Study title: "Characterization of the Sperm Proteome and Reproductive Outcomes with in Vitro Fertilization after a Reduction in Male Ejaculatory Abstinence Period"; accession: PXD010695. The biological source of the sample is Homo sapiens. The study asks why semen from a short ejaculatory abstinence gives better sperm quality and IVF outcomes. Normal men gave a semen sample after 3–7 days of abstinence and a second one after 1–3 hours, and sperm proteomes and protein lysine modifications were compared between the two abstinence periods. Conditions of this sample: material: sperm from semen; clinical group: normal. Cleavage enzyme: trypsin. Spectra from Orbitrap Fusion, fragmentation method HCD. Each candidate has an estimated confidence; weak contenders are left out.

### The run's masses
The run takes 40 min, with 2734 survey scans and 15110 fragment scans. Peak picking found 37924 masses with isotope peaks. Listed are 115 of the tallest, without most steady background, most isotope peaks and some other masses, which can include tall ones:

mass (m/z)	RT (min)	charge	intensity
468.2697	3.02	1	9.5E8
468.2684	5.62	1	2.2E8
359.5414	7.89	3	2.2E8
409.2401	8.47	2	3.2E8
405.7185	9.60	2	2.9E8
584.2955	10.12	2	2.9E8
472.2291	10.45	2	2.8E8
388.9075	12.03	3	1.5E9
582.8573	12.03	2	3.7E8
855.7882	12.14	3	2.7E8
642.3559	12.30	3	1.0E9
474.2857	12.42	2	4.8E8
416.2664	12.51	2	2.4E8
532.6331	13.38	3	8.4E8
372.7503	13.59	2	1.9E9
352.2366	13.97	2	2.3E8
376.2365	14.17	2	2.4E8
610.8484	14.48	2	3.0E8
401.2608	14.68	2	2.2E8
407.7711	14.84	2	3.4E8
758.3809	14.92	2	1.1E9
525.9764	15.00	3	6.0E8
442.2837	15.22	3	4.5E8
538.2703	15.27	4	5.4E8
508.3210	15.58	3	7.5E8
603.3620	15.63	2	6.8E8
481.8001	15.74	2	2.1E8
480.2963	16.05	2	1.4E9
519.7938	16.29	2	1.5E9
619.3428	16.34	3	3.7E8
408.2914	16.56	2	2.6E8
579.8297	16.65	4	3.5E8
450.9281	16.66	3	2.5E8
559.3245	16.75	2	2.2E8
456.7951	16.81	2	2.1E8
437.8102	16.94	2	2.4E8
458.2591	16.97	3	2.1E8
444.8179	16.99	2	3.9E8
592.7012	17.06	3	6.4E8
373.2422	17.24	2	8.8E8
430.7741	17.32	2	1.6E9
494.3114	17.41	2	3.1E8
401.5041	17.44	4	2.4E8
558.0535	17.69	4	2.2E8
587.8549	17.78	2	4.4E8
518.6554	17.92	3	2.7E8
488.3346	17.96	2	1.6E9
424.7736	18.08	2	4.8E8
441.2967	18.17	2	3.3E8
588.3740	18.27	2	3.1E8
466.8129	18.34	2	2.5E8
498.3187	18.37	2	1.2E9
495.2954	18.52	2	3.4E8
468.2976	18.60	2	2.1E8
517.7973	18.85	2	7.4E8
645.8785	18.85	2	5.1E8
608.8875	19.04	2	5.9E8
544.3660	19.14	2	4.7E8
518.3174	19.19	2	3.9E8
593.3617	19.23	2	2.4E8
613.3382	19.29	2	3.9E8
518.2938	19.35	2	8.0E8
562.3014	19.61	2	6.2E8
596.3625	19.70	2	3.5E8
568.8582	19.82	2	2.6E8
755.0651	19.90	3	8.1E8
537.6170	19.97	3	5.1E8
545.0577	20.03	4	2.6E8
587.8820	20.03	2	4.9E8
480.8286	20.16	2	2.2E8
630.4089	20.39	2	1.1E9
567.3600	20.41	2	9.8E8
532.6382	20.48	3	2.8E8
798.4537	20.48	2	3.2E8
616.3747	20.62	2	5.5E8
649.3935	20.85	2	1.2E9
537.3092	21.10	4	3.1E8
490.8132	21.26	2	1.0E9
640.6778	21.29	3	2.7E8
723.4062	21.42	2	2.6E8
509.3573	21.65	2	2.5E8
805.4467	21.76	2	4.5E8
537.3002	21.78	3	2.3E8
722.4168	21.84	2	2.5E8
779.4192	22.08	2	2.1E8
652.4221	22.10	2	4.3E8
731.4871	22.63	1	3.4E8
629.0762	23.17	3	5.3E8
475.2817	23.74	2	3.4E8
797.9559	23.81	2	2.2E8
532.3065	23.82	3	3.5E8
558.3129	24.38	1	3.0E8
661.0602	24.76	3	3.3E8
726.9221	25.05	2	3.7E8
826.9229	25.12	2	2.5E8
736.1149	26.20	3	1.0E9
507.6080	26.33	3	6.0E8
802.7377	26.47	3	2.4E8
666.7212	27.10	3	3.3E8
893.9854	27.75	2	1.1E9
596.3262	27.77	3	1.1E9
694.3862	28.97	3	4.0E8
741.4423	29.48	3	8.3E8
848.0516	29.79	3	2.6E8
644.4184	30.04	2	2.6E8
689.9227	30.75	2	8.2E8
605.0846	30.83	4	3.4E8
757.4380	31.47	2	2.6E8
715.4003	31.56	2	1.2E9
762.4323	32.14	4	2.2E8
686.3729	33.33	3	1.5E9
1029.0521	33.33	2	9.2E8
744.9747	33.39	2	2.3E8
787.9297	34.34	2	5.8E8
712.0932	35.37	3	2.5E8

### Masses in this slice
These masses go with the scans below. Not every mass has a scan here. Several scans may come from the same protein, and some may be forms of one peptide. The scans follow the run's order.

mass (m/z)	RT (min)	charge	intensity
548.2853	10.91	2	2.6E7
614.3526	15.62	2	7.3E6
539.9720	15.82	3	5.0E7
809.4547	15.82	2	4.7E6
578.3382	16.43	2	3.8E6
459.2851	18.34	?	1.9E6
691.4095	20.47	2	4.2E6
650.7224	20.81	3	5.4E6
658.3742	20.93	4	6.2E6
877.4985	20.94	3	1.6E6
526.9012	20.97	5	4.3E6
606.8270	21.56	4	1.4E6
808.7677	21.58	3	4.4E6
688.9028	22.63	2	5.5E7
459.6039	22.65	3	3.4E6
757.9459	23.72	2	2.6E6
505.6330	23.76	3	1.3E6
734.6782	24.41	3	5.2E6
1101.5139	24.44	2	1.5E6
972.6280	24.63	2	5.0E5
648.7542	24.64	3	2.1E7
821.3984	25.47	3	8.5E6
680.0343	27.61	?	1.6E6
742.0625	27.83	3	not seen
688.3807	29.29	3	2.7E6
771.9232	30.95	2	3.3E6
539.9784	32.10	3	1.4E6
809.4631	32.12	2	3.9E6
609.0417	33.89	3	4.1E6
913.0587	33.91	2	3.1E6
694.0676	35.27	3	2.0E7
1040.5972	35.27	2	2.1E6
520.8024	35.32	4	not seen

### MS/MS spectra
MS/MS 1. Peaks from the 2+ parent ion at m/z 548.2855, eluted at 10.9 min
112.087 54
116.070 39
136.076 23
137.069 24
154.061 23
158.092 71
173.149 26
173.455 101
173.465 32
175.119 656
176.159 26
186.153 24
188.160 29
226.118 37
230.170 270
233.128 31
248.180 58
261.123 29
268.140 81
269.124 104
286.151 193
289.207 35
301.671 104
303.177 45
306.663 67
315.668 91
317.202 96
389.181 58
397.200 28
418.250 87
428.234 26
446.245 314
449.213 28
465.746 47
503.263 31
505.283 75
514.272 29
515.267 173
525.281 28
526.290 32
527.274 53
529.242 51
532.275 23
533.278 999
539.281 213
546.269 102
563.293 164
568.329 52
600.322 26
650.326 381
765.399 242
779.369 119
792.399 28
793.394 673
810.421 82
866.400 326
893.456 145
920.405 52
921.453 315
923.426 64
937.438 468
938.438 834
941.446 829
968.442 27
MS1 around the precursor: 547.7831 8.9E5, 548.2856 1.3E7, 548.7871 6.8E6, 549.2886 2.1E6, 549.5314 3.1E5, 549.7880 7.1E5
Assigned peaks: Imm-R-NH3 (112.087), Imm-Y (136.076), y1-NH3 (158.092), y1 (175.119), intact tag (230.170), internal PY-CO (233.128), internal PY (261.123), y2-NH3 (286.151), a1 (289.207), y2 (303.177), b1 (317.202), internal PYQ (389.181), a2 (418.250), b2-H2O (428.234), b2 (446.245), y3-NH3 (449.213), a3 (505.283), b3-H2O (515.267), b3 (533.278), precursor-H2O++ (539.281), y4-NH3 (546.269), y4 (563.293), y5 (650.326), a5 (765.399), y6 (779.369), b5 (793.394), a6 (893.456), b6 (921.453)
Match: (+229.16)-SESPYQR - 99%

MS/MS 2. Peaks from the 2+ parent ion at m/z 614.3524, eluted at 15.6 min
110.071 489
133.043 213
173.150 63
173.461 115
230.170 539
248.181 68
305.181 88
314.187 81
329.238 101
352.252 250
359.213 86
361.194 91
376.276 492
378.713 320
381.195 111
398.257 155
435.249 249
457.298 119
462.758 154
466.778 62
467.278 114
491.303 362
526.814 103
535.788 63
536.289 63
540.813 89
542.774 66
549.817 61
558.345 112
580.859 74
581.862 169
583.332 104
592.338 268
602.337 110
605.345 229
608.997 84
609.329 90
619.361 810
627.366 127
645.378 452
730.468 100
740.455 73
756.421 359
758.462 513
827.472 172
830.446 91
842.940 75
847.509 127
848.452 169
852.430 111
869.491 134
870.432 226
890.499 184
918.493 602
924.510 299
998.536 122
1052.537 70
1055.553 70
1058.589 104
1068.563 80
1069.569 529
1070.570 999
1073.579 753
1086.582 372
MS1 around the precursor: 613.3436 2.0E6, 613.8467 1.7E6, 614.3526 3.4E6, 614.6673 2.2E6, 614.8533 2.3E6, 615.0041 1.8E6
Assigned peaks: none made
Match: no peptide assigned

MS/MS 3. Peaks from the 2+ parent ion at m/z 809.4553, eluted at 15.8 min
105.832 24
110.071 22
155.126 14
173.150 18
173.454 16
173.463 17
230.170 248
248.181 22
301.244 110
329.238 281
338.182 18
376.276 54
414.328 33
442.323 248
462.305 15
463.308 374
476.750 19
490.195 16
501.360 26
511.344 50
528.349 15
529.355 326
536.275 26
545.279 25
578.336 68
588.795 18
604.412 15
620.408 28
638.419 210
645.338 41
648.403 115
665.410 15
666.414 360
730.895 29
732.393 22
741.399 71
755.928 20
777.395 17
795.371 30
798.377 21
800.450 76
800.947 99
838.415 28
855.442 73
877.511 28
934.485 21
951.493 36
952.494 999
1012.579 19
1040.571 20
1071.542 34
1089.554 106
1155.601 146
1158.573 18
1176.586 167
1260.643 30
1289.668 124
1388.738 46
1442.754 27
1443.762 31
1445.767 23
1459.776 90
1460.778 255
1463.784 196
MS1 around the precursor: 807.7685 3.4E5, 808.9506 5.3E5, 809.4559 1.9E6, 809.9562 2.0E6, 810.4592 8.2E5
Assigned peaks: Imm-H (110.071), intact tag (230.170), a1 (301.244), b1 (329.238), internal ISH (338.182), y1 (376.276), a2 (414.328), b2 (442.323), y2 (463.308), y6++ (476.750), internal PNYD (490.195), a3 (501.360), b3-H2O (511.344), b3 (529.355), y7-H2O++ (536.275), y7++ (545.279), y3 (578.336), y8++ (588.795), a4 (638.419), y9++ (645.338), b4-H2O (648.403), b4 (666.414), y4 (741.399), precursor-H2O++ (800.450), precursor-NH3++ (800.947), y5-NH3 (838.415), y5 (855.442), b6 (877.511), y6-H2O (934.485), y6 (952.494), a7 (1012.579), b7 (1040.571), y7-H2O (1071.542), y7 (1089.554), b8 (1155.601), y8-H2O (1158.573), y8 (1176.586), y9 (1289.668)
Match: (+229.16)-VISHPNYDSK(+229.16) - 99%

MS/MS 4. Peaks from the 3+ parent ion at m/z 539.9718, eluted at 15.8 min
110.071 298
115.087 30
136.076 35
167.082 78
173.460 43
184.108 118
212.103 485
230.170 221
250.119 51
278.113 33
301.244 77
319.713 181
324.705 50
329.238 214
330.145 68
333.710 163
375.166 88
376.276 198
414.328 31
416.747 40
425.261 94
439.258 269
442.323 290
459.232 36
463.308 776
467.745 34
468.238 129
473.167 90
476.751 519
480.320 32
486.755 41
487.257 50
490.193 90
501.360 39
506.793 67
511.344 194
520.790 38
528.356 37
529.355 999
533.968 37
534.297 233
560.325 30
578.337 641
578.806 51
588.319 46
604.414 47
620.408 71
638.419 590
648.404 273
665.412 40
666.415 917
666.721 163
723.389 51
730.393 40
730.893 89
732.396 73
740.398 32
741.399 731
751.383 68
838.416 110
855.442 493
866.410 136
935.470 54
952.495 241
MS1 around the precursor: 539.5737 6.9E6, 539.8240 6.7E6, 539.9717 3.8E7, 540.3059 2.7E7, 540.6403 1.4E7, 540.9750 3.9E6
The same neutral mass as scan 3, at another charge and at about the same time. Shared peaks include that scan's b4, y1, y2, y3, y4, y5, y6 and y6++.
Assigned peaks: Imm-H (110.071), Imm-Y (136.076), internal PN-CO (184.108), internal PN (212.103), intact tag (230.170), internal NY-CO (250.119), internal NY (278.113), a1 (301.244), b4-H2O++ (324.705), b1 (329.238), b4++ (333.710), internal PNY (375.166), y1 (376.276), a2 (414.328), b6++ (439.258), b2 (442.323), y2 (463.308), y6-H2O++ (467.745), y6-NH3++ (468.238), y6++ (476.751), internal PNYD (490.193), a3 (501.360), b3-H2O (511.344), b7++ (520.790), b3 (529.355), precursor-H2O+++ (533.968), precursor-NH3+++ (534.297), y3-H2O (560.325), y3 (578.337), a4 (638.419), b4-H2O (648.404), b4 (666.415), y4-H2O (723.389), y4 (741.399), y5-NH3 (838.416), y5 (855.442), y6-NH3 (935.470), y6 (952.495)
Match: (+229.16)-VISHPNYDSK(+229.16) - 99%

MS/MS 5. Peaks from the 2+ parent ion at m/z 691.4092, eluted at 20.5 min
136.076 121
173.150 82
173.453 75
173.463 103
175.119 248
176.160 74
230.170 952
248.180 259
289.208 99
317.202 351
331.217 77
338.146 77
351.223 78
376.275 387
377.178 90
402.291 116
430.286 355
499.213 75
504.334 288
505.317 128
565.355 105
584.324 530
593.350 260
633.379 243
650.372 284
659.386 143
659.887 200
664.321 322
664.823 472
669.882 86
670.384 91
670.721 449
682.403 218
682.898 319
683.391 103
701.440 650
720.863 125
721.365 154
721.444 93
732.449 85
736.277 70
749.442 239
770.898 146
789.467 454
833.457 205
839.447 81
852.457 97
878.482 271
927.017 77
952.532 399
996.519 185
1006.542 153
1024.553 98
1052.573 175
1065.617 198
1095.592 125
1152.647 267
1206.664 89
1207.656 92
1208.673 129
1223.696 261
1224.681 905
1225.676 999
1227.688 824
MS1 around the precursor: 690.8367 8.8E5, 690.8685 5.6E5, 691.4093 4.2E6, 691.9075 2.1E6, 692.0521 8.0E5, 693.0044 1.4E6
Assigned peaks: Imm-Y (136.076), intact tag (230.170), a1 (289.208), b1 (317.202), y1 (376.275), a2 (402.291), b2 (430.286), y2 (504.334), a3 (565.355), b3 (593.350), y3 (633.379), b4 (650.372), precursor-H2O++ (682.403), precursor-NH3++ (682.898), a5 (721.444), y4 (732.449), b5 (749.442), y5 (789.467), b6 (878.482), y6 (952.532), b7 (1006.542), y7 (1065.617)
Match: (+229.16)-SLYGVEQK(+229.16) - 99%
Probable second peptide in the scan: (+229.16)-TSISSQYVIR/2 at m/z 691.90, with y1 (175.119), b6 (833.457), y7 (852.457), b7 (996.519), y9 (1052.573), b8 (1095.592), b9 (1208.673)

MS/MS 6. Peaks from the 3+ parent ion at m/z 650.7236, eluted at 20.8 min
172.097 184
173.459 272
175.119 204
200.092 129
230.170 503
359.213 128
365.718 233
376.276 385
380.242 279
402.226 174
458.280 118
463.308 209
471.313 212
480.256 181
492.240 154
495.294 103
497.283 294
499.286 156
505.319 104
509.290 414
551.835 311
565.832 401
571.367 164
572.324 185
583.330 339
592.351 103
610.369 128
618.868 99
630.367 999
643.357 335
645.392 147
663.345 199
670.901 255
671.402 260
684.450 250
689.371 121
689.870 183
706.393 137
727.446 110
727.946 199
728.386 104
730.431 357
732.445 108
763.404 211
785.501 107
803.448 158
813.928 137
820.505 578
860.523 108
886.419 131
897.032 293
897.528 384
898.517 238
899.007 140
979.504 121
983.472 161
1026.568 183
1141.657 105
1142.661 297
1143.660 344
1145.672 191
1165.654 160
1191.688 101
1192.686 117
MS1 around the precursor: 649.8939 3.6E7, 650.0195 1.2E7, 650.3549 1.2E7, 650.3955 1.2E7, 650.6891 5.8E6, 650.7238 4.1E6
Assigned peaks: y1 (175.119), intact tag (230.170), b3++ (380.242), y4-NH3 (480.256), y4 (497.283), b6++ (509.290), b7++ (565.832), y5 (610.369), b9++ (670.901), b9++ isotope (671.402), b10++ (727.446), y7 (820.505), y11 (1191.688), y11 isotope (1192.686)
Match: (+229.16)-GK(+229.16)DGSNLPILPPQR - 90%

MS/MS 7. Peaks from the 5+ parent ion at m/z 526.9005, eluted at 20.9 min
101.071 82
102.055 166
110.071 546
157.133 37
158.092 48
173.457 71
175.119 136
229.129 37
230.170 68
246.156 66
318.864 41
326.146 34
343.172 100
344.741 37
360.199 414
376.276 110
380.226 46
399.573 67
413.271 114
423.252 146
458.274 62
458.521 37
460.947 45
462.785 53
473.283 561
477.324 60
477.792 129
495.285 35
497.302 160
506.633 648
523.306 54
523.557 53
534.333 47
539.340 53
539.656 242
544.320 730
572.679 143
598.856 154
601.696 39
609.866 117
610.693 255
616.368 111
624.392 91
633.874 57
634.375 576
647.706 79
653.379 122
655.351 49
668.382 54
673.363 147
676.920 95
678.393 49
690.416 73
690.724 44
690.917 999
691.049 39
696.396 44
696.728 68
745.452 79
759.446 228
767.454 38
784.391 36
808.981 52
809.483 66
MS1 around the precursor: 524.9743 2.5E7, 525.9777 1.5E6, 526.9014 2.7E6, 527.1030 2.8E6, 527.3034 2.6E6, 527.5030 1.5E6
Assigned peaks: Imm-Q (101.071), Imm-E (102.055), Imm-H (110.071), y1-NH3 (158.092), y1 (175.119), y2-NH3 (229.129), intact tag (230.170), y2 (246.156), b4+++ (318.864), y3-NH3 (343.172), b2++ (344.741), y3 (360.199), b6+++ (399.573), b3++ (413.271), b7+++ (423.252), b8+++ (460.947), y4 (473.283), b4++ (477.792), b9+++ (506.633), b5++ (534.333), b10+++ (539.656), y5 (544.320), b11+++ (572.679), b6++ (598.856), b12+++ (610.693), b7++ (634.375), b13+++ (653.379), y6-H2O (655.351), y6 (673.363), b8++ (690.917), b14+++ (696.396), b14+++ isotope (696.728), b9++ (759.446), y7-NH3 (784.391), b10++ (808.981), b10++ isotope (809.483)
Match: (+229.16)-TK(+229.16)HELEALHVVNQEALNAR - 99%

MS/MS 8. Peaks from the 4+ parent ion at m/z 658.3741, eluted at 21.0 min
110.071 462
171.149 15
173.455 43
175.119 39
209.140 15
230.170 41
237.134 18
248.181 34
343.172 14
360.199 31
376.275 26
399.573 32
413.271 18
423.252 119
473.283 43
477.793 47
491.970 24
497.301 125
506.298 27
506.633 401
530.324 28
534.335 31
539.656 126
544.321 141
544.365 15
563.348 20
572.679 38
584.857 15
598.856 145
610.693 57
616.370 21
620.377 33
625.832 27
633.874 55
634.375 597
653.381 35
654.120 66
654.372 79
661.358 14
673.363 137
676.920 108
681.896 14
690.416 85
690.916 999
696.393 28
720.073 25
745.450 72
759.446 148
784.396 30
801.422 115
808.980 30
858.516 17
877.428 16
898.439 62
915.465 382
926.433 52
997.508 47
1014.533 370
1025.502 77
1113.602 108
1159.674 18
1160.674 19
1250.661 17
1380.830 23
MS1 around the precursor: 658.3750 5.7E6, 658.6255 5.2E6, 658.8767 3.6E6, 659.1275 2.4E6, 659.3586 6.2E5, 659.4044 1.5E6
The same neutral mass as scan 7, at another charge and at about the same time. Recurring here: that scan's b12+++, b13+++, b14+++, y1, y3, y4, y5 and y6.
Assigned peaks: Imm-H (110.071), y1 (175.119), internal HV-CO (209.140), intact tag (230.170), internal HV (237.134), y3-NH3 (343.172), y3 (360.199), b6+++ (399.573), b3++ (413.271), b7+++ (423.252), y4 (473.283), b4++ (477.793), b9+++ (506.633), b5++ (534.335), b10+++ (539.656), y5 (544.321), b11+++ (572.679), b6++ (598.856), b12+++ (610.693), y11++ (625.832), b7++ (634.375), b13+++ (653.381), precursor-NH3++++ (654.120), precursor-NH3++++ isotope (654.372), y6 (673.363), b8++ (690.916), b14+++ (696.393), b15+++ (720.073), b9++ (759.446), y7-NH3 (784.396), y7 (801.422), b10++ (808.980), b11++ (858.516), y8-NH3 (898.439), y8 (915.465), y9-NH3 (997.508), y9 (1014.533), y10 (1113.602), y11 (1250.661), b8 (1380.830)
Match: (+229.16)-TK(+229.16)HELEALHVVNQEALNAR - 99%

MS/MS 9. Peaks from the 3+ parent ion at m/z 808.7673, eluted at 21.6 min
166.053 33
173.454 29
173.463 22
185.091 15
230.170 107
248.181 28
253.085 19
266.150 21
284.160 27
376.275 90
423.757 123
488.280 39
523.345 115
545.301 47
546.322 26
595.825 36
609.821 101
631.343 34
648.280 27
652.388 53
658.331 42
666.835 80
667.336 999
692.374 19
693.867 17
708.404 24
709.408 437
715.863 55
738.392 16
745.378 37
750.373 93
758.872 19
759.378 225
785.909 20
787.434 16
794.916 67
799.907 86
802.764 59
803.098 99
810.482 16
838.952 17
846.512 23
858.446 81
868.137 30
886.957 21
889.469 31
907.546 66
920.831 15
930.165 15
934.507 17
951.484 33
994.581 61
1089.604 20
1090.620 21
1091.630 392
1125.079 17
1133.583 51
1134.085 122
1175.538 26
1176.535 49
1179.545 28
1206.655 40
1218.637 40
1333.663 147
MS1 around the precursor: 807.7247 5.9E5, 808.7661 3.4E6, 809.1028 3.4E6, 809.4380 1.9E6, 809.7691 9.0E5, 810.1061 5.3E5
Assigned peaks: internal PS (185.091), intact tag (230.170), internal PSV-H2O (266.150), internal PSV (284.160), y1 (376.275), b4++ (423.757), b5++ (488.280), y2 (523.345), b6++ (545.301), y8++ (546.322), b7++ (609.821), y3 (652.388), b8-H2O++ (658.331), b8++ (667.336), y4 (709.408), b9++ (715.863), b10-H2O++ (750.373), b10++ (759.378), b11-H2O++ (799.907), precursor-H2O+++ (802.764), precursor-NH3+++ (803.098), b4 (846.512), b12++ (858.446), b13++ (886.957), y6 (907.546), b14++ (951.484), y7 (994.581), b6 (1089.604), y8 (1091.630), y9 (1206.655), b7 (1218.637), b8 (1333.663)
Match: (+229.16)-GK(+229.16)SDENEDPSVVGEFK(+229.16) - 99%

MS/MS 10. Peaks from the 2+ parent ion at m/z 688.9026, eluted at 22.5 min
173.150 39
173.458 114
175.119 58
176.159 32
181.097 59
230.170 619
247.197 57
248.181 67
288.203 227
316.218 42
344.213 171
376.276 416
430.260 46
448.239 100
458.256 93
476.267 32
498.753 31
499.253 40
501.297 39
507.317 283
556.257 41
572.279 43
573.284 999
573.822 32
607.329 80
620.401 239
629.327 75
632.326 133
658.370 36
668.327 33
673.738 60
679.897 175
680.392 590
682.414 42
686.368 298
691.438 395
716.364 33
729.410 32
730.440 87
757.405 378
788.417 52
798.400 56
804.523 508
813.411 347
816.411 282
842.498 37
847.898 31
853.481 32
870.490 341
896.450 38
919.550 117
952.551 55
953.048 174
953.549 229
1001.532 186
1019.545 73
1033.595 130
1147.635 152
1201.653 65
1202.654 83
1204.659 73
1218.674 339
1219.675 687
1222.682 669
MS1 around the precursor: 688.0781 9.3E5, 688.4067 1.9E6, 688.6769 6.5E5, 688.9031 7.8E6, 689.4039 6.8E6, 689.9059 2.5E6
Assigned peaks: intact tag (230.170), a1 (316.218), b1 (344.213), y1 (376.276), a2 (430.260), b2 (458.256), y2 (507.317), b3-NH3 (556.257), b3 (573.284), y3 (620.401), a4 (658.370), precursor-H2O++ (679.897), precursor-NH3++ (680.392), b4 (686.368), y4 (691.438), a5 (729.410), b5 (757.405), y5 (804.523), a6 (842.498), b6 (870.490), y6 (919.550), b7 (1001.532), y7 (1033.595)
Match: (+229.16)-NNDIALMK(+229.16) - 99%

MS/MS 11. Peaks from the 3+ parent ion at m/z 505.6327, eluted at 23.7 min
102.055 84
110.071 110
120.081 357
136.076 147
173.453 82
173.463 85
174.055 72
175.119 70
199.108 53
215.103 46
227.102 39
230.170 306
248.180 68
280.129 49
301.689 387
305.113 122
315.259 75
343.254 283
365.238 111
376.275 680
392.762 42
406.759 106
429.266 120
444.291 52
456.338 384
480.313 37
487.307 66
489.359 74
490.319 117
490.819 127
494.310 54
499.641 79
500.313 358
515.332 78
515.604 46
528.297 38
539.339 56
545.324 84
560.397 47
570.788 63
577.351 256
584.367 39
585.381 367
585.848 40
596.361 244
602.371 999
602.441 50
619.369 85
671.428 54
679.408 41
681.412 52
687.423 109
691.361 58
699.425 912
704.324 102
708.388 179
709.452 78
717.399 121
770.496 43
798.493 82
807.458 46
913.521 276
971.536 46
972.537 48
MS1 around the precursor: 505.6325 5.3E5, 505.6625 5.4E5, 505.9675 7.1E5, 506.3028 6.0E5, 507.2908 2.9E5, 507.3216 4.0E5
Assigned peaks: Imm-E (102.055), internal PE-CO (199.108), internal VD (215.103), internal PE (227.102), intact tag (230.170), y3++ (301.689), a1 (315.259), b1 (343.254), y1 (376.275), b2 (456.338), y2-H2O (487.307), b3 (585.381), y3 (602.371), a4 (671.428), b4-H2O (681.412), b4 (699.425), y4 (717.399), a5 (770.496), b5 (798.493), b6 (913.521)
Match: (+229.16)-LIENVDPEK(+229.16) - 99%

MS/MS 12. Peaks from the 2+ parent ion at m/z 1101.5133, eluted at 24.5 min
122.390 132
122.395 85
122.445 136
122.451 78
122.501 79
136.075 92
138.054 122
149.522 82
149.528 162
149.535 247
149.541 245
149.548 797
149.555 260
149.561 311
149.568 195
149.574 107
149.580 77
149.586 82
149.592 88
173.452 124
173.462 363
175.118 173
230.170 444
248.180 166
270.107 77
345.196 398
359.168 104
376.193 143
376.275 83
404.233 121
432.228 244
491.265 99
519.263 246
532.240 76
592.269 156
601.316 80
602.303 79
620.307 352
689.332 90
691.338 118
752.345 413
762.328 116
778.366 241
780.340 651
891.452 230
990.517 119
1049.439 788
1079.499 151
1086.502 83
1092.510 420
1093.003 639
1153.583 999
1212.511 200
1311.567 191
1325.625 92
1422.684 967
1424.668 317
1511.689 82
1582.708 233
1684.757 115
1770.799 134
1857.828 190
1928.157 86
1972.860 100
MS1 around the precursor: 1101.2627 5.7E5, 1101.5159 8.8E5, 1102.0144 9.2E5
Assigned peaks: Imm-Y (136.075), y1 (175.118), intact tag (230.170), internal PGD (270.107), b1 (345.196), y3-NH3 (359.168), y3 (376.193), a2 (404.233), b2 (432.228), a3 (491.265), b3 (519.263), internal PGDYV (532.240), y5 (592.269), b4-H2O (602.303), b4 (620.307), y6 (691.338), a5 (752.345), b5-H2O (762.328), y7 (778.366), b5 (780.340), y8 (891.452), y9 (990.517), b8 (1049.439), precursor-H2O++ (1092.510), precursor-NH3++ (1093.003), y10 (1153.583), b9 (1212.511), b10 (1311.567), y12 (1325.625), y13 (1422.684), b11 (1424.668), b12 (1511.689), y14 (1582.708), y16 (1770.799), y17 (1857.828)
Match: (+229.16)-DSSTC(+57.02)PGDYVLSVSENSR - 99%

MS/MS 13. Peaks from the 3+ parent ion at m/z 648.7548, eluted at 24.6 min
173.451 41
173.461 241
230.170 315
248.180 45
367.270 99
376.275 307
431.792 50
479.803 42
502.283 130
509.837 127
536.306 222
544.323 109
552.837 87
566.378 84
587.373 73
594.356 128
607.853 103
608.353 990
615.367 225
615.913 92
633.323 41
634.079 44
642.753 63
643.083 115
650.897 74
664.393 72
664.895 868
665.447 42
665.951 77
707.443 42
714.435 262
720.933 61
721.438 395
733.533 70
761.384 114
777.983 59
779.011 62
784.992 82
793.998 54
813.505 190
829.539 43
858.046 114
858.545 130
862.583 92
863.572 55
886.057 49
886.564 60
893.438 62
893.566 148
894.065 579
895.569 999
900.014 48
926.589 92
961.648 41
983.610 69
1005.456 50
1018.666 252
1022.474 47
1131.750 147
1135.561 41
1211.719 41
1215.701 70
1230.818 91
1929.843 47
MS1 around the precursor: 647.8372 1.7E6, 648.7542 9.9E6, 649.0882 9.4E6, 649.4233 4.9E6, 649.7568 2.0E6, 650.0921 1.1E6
Assigned peaks: intact tag (230.170), y2++ (367.270), y1 (376.275), y3++ (431.792), b3 (502.283), y5++ (509.837), y6++ (566.378), a4 (587.373), b4 (615.367), y7++ (615.913), precursor-H2O+++ (642.753), precursor-NH3+++ (643.083), y8++ (665.447), b5 (714.435), y2 (733.533), y10++ (779.011), b11++ (784.992), b6 (813.505), y11++ (829.539), y3 (862.583), b7 (926.589), y4 (961.648), b8 (983.610), y5 (1018.666), y6 (1131.750), b10 (1211.719), y7 (1230.818)
Match: (+229.16)-GTNIVVLGVEK(+229.16)K(+229.16) - 99%

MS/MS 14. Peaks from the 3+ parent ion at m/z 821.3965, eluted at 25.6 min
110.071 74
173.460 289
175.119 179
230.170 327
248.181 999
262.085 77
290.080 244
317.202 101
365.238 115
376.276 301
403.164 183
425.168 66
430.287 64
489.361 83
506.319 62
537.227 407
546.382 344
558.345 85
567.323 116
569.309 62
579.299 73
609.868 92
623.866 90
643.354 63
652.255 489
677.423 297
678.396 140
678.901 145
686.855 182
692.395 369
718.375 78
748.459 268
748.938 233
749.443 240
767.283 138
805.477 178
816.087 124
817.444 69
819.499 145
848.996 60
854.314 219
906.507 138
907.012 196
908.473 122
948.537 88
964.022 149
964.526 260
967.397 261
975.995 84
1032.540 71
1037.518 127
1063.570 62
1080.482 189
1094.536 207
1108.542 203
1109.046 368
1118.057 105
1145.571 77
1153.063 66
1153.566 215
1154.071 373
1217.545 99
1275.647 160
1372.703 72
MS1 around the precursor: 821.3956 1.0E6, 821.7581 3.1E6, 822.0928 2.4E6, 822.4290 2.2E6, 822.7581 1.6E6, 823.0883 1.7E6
Assigned peaks: none made
Match: no peptide assigned

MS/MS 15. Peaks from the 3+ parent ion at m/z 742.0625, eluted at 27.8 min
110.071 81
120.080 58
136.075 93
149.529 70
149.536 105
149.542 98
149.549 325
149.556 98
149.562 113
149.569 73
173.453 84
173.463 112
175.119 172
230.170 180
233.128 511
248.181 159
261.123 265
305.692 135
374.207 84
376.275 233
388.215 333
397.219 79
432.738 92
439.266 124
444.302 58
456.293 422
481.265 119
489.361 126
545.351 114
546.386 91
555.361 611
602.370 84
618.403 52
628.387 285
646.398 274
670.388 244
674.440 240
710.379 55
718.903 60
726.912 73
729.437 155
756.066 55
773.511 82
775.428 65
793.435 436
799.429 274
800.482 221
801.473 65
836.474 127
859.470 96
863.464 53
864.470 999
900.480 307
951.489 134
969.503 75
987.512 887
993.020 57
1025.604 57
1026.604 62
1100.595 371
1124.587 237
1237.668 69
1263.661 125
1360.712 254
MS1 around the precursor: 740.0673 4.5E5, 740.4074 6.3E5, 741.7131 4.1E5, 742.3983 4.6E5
Assigned peaks: Imm-Y (136.075), y1 (175.119), intact tag (230.170), internal PY-CO (233.128), internal PY (261.123), internal PYL (374.207), y4-NH3 (439.266), b2 (444.302), y4 (456.293), b3 (545.351), y5 (555.361), a4 (618.403), b4-H2O (628.387), b4 (646.398), y6 (670.388), b5-CH4SO (729.437), b5-H2O (775.428), b5 (793.435), y7 (799.429), a6 (836.474), b6 (864.470), y8 (900.480), y9-H2O (969.503), y9 (987.512), y10 (1100.595), b8 (1124.587), b9 (1237.668), y11 (1263.661), y12 (1360.712)
Match: (+229.16)-TLTTM(+15.99)APYLSTEDVPLAR - 99%

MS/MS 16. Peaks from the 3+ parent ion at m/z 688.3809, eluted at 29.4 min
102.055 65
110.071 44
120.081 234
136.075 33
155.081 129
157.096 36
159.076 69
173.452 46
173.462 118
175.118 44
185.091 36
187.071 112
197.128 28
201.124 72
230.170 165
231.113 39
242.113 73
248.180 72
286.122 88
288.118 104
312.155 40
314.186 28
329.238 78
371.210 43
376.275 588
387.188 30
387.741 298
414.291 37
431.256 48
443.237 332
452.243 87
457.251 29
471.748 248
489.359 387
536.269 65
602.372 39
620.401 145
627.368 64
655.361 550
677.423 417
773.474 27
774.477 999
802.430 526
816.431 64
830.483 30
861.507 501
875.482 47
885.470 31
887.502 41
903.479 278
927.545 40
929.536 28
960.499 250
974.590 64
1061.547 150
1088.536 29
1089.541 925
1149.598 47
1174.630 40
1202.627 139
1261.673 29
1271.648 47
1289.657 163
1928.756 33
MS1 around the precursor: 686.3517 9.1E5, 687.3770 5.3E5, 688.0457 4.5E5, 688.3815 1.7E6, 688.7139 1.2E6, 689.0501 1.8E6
Assigned peaks: Imm-E (102.055), Imm-F (120.081), internal PG (155.081), internal SP-CO (157.096), internal TG (159.076), internal SP (185.091), internal GE (187.071), internal IS (201.124), intact tag (230.170), internal SPG (242.113), internal PGM (286.122), internal TGE (288.118), b1 (329.238), y1 (376.275), internal GEIS (387.188), y5++ (387.741), y6++ (431.256), y2 (489.359), y3 (620.401), a5 (627.368), b5 (655.361), y4 (677.423), y5 (774.477), b6 (802.430), y6 (861.507), a7 (875.482), b7-H2O (885.470), b7 (903.479), b8 (960.499), y7 (974.590), a9 (1061.547), b9 (1089.541), a10 (1174.630), b10 (1202.627), b11-H2O (1271.648), b11 (1289.657)
Match: (+229.16)-VTN(-17.03)GAFTGEISPGMIK(+229.16) - 70%; another sequence or form - 30%

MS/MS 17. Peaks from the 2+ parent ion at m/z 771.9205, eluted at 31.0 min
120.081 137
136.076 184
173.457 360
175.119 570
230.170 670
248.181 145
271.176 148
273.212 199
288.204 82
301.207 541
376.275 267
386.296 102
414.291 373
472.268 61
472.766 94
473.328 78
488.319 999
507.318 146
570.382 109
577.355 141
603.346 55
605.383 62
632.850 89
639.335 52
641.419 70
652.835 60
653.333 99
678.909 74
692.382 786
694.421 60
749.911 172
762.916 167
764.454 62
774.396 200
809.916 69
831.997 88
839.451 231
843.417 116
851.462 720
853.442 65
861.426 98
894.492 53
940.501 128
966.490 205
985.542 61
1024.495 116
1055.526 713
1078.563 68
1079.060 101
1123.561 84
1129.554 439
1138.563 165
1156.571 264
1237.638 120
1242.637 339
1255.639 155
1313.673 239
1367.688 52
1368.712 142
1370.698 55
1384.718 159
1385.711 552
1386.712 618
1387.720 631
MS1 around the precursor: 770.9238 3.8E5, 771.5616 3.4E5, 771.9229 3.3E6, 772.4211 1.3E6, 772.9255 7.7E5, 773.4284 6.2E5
Assigned peaks: Imm-F (120.081), Imm-Y (136.076), y1 (175.119), intact tag (230.170), y2-NH3 (271.176), a1 (273.212), y2 (288.204), b1 (301.207), a2 (386.296), b2 (414.291), y4 (488.319), b3 (577.355), y5 (603.346), b4 (692.382), precursor-H2O++ (762.916), b5 (839.451), y7 (851.462), b6 (940.501), y8 (966.490), b7 (1055.526), y9 (1129.554), b8-H2O (1138.563), b8 (1156.571), b9-H2O (1237.638), y10 (1242.637), b9 (1255.639)
Match: (+229.16)-AIYDFTDTVIR - 99%

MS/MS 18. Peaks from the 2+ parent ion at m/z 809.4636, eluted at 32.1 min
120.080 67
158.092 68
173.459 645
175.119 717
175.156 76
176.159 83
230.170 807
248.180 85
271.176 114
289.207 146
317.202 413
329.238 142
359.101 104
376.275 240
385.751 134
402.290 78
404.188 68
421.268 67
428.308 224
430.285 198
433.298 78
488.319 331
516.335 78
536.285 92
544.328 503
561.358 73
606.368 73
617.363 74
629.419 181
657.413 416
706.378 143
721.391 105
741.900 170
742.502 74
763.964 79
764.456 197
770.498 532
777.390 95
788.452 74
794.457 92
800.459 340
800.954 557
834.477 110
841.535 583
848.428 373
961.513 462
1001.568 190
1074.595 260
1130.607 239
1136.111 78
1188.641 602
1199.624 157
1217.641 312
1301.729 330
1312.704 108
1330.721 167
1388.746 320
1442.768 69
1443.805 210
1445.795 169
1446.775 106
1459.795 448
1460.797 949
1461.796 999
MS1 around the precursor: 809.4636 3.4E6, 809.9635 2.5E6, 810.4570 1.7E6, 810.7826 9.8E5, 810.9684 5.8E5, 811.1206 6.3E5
Assigned peaks: y1-NH3 (158.092), y1 (175.119), intact tag (230.170), y2-NH3 (271.176), a1 (289.207), b1 (317.202), a2 (402.290), b2 (430.285), y4 (488.319), a3 (516.335), b3 (544.328), y5 (617.363), a4 (629.419), b4 (657.413), a5 (742.502), b5 (770.498), y6 (777.390), precursor-H2O++ (800.459), precursor-NH3++ (800.954), b6 (841.535), y7 (848.428), y8 (961.513), b7 (1001.568), y9 (1074.595), b8 (1130.607), y10 (1188.641), b9-H2O (1199.624), b9 (1217.641), y11 (1301.729), b10-H2O (1312.704), b10 (1330.721), b11 (1443.805)
Match: (+229.16)-SLNLLAC(+57.02)ESLLR - 99%

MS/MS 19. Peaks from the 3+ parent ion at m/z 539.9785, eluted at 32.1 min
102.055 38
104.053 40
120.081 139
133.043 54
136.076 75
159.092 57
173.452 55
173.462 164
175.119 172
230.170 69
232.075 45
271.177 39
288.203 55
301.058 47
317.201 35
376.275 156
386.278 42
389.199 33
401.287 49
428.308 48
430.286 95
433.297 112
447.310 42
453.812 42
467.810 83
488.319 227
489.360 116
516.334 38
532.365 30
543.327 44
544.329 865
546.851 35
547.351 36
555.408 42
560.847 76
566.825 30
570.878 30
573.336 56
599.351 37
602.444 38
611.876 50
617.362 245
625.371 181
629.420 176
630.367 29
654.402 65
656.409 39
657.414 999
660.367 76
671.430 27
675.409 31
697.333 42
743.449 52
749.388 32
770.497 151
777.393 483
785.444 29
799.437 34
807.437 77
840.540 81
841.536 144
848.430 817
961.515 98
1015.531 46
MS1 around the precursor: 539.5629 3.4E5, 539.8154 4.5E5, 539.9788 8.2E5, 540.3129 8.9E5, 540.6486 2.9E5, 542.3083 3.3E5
The same neutral mass as scan 18, at another charge and at about the same time. Shared peaks include that scan's b5, b6, y1, y4, y5, y6, y7 and y8.
Assigned peaks: Imm-E (102.055), Imm-C(cam) (133.043), y1 (175.119), intact tag (230.170), internal AC(+57.02) (232.075), y2-NH3 (271.177), y2 (288.203), b1 (317.201), y6++ (389.199), y3 (401.287), b2 (430.286), y4 (488.319), a3 (516.334), b3 (544.329), y5-H2O (599.351), y5 (617.362), a4 (629.420), b4 (657.414), b5 (770.497), y6 (777.393), b6 (841.536), y7 (848.430), y8 (961.515)
Match: (+229.16)-SLNLLAC(+57.02)ESLLR - 99%
Probable second peptide in the scan: (+229.16)-VVPEMTEILK(+229.16)/3 at m/z 539.66, with y1 (376.275), b2 (428.308), y2 (489.360), y3 (602.444), b4 (654.402), b5 (785.444), b7 (1015.531)

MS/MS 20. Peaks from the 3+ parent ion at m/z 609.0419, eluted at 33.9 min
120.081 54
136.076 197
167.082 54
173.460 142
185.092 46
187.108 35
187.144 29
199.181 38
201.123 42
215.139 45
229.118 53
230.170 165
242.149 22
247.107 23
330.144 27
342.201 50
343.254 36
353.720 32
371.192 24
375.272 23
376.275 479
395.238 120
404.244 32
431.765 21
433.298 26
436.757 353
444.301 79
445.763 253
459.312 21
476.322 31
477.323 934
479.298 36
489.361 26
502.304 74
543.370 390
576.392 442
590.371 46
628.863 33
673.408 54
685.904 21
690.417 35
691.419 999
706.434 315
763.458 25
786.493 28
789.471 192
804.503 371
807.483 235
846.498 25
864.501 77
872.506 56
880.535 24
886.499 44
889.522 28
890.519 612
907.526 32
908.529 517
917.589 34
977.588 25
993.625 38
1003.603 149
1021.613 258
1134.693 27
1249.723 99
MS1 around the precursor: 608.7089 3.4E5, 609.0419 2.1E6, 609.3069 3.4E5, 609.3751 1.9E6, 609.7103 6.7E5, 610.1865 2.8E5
Assigned peaks: Imm-Y (136.076), internal TL-CO (187.144), internal TV (201.123), internal TL (215.139), internal ID (229.118), intact tag (230.170), internal LID (342.201), b1 (343.254), y1 (376.275), b2 (444.301), y2-H2O (459.312), y2 (477.323), b3 (543.370), y3 (576.392), y4-H2O (673.408), y4 (691.419), b4 (706.434), y5-H2O (786.493), b5-H2O (789.471), y5 (804.503), b5 (807.483), a6 (880.535), b6-H2O (890.519), b6 (908.529), y6 (917.589), a7 (993.625), b7-H2O (1003.603), b7 (1021.613), b8 (1134.693), b9 (1249.723)
Match: (+229.16)-LTVYTTLIDVTK(+229.16) - 99%

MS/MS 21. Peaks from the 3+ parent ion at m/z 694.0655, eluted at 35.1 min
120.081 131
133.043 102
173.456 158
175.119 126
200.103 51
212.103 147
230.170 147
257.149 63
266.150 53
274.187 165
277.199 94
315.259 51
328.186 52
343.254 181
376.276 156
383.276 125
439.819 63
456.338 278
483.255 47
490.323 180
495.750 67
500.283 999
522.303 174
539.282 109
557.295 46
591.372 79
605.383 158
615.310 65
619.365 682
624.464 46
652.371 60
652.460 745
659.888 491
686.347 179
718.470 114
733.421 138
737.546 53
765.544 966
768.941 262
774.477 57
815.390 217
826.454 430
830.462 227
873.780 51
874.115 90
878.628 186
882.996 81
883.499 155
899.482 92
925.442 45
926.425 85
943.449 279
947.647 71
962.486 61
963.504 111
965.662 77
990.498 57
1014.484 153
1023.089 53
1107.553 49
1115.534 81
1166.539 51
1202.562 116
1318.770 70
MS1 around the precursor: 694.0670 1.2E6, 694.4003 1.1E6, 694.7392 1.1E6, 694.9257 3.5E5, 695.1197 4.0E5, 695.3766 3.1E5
Assigned peaks: y1 (175.119), internal AQ (200.103), intact tag (230.170), y2 (274.187), a1 (315.259), b1 (343.254), b2 (456.338), y4-NH3 (483.255), y4 (500.283), y5 (615.310), a4 (624.464), b4 (652.460), y6 (686.347), a5 (737.546), b5 (765.544), y7 (815.390), b6 (878.628), y8-H2O (925.442), y8-NH3 (926.425), y8 (943.449), b7-H2O (947.647), b7 (965.662), y9 (1014.484), y10 (1115.534), y11 (1202.562)
Match: (+229.16)-LLPVLLSTAQEADPEVR - 99%

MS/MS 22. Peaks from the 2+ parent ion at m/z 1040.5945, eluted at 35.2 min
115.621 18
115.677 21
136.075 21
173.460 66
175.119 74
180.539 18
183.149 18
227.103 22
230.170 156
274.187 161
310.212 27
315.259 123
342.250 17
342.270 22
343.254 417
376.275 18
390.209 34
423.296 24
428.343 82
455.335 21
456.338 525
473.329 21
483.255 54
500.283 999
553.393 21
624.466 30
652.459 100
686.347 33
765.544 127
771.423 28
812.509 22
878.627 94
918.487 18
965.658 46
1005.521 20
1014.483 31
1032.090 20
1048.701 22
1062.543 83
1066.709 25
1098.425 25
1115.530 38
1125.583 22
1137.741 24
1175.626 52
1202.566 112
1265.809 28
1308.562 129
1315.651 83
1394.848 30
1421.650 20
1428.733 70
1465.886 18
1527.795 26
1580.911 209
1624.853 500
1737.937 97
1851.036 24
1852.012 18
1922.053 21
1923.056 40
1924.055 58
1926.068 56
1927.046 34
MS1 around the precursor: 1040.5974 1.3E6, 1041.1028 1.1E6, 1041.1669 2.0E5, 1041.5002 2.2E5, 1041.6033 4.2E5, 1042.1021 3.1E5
Same neutral mass as scan 21, at another charge and at about the same time. Shared peaks include scan 21's b7, y1, y2, y4, y6, y9, y10 and y11.
Assigned peaks: y1 (175.119), internal PE (227.103), intact tag (230.170), y2 (274.187), internal LPV (310.212), a1 (315.259), b1 (343.254), internal LPVL (423.296), a2 (428.343), b2 (456.338), y4-NH3 (483.255), y4 (500.283), b3 (553.393), a4 (624.466), b4 (652.459), y6 (686.347), b5 (765.544), b6 (878.627), b7 (965.658), y9 (1014.483), precursor-NH3++ (1032.090), b8-H2O (1048.701), b8 (1066.709), y10 (1115.530), b9 (1137.741), y11 (1202.566), b10 (1265.809), y12 (1315.651), b11 (1394.848), y13 (1428.733), b12 (1465.886), y14 (1527.795), b13 (1580.911), y15 (1624.853), y16 (1737.937)
Match: (+229.16)-LLPVLLSTAQEADPEVR - 99%

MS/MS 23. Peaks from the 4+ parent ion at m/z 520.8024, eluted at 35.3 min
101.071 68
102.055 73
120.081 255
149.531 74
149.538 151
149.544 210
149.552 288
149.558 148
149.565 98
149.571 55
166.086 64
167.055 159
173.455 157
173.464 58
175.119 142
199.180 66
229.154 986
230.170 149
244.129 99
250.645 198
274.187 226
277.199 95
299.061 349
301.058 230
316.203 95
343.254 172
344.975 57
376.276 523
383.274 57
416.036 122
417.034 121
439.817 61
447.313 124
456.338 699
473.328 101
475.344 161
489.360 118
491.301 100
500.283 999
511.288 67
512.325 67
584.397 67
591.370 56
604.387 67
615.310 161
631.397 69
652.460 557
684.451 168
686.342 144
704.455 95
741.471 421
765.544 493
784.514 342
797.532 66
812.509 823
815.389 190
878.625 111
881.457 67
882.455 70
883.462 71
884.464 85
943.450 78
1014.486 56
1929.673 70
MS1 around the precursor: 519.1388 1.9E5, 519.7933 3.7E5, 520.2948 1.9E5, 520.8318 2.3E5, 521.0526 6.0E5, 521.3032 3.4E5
Same neutral mass as scan 21, at another charge and at about the same time. The peaks in common include scan 21's y1, y2, y4, y5, y6, y7, y8 and y9.
Assigned peaks: Imm-Q (101.071), Imm-E (102.055), y1 (175.119), intact tag (230.170), y4++ (250.645), y2 (274.187), b1 (343.254), b2 (456.338), y4 (500.283), y5 (615.310), b4 (652.460), y6 (686.342), b5 (765.544), y7 (815.389), b6 (878.625), y8 (943.450), y9 (1014.486)
Match: (+229.16)-LLPVLLSTAQEADPEVR - 99%

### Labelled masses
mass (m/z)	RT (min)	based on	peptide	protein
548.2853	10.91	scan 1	(+229.16)-SESPYQR	IPO4
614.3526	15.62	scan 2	not assigned	-
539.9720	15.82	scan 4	(+229.16)-VISHPNYDSK(+229.16)	TMPRSS2
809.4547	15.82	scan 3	(+229.16)-VISHPNYDSK(+229.16)	TMPRSS2
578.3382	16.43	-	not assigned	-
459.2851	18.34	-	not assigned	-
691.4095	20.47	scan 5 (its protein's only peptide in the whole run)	(+229.16)-SLYGVEQK(+229.16)	C16orf78 (rests on one peptide)
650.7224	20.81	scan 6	(+229.16)-GK(+229.16)DGSNLPILPPQR	MYOF
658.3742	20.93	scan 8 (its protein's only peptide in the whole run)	(+229.16)-TK(+229.16)HELEALHVVNQEALNAR	ODAD3 (rests on one peptide)
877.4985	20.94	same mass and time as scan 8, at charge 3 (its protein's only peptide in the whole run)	(+229.16)-TK(+229.16)HELEALHVVNQEALNAR	ODAD3 (rests on one peptide)
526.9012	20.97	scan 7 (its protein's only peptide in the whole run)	(+229.16)-TK(+229.16)HELEALHVVNQEALNAR	ODAD3 (rests on one peptide)
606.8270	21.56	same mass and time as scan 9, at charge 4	(+229.16)-GK(+229.16)SDENEDPSVVGEFK(+229.16)	MYOF
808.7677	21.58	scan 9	(+229.16)-GK(+229.16)SDENEDPSVVGEFK(+229.16)	MYOF
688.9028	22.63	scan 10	(+229.16)-NNDIALMK(+229.16)	TMPRSS2
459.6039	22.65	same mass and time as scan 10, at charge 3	(+229.16)-NNDIALMK(+229.16)	TMPRSS2
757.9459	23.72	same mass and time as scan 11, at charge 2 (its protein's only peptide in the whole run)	(+229.16)-LIENVDPEK(+229.16)	NAPG (rests on one peptide)
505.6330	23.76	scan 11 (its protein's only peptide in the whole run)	(+229.16)-LIENVDPEK(+229.16)	NAPG (rests on one peptide)
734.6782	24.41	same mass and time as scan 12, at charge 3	(+229.16)-DSSTC(+57.02)PGDYVLSVSENSR	CRKL
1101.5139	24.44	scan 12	(+229.16)-DSSTC(+57.02)PGDYVLSVSENSR	CRKL
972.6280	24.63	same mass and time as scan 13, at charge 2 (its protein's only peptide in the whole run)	(+229.16)-GTNIVVLGVEK(+229.16)K(+229.16)	PSMA8 (rests on one peptide)
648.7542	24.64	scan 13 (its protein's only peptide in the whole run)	(+229.16)-GTNIVVLGVEK(+229.16)K(+229.16)	PSMA8 (rests on one peptide)
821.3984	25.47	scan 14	not assigned	-
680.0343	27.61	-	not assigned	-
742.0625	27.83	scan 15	(+229.16)-TLTTM(+15.99)APYLSTEDVPLAR	IPO4
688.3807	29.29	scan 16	(+229.16)-VTN(-17.03)GAFTGEISPGMIK(+229.16) (uncertain)	TPI1, if the peptide is right
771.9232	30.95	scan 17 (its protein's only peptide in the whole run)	(+229.16)-AIYDFTDTVIR	PDK1 (rests on one peptide)
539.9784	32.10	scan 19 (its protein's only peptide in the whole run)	(+229.16)-SLNLLAC(+57.02)ESLLR	TTC29 (rests on one peptide)
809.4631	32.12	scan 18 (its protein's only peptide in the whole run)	(+229.16)-SLNLLAC(+57.02)ESLLR	TTC29 (rests on one peptide)
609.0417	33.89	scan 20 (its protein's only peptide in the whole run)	(+229.16)-LTVYTTLIDVTK(+229.16)	ASAH1 (rests on one peptide)
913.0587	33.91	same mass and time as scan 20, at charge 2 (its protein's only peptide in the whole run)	(+229.16)-LTVYTTLIDVTK(+229.16)	ASAH1 (rests on one peptide)
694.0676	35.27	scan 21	(+229.16)-LLPVLLSTAQEADPEVR	IPO4
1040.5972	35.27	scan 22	(+229.16)-LLPVLLSTAQEADPEVR	IPO4
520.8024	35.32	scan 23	(+229.16)-LLPVLLSTAQEADPEVR	IPO4

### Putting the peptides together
- Scans 1, 15, 21, 22 and 23: 3 peptides of Importin-4 (IPO4, Q8TEX9). These scans cover residues 183-200, 363-369 and 900-916 of its 1081 residues.
- Scans 3, 4 and 10: 2 peptides of Transmembrane protease serine 2 (TMPRSS2, O15393). These scans cover residues 331-340 and 343-350 of its 492 residues.
- Scans 6 and 9: 2 peptides of Myoferlin (MYOF, Q9NZM1). These scans cover residues 1273-1286 and 1506-1521 of its 2061 residues.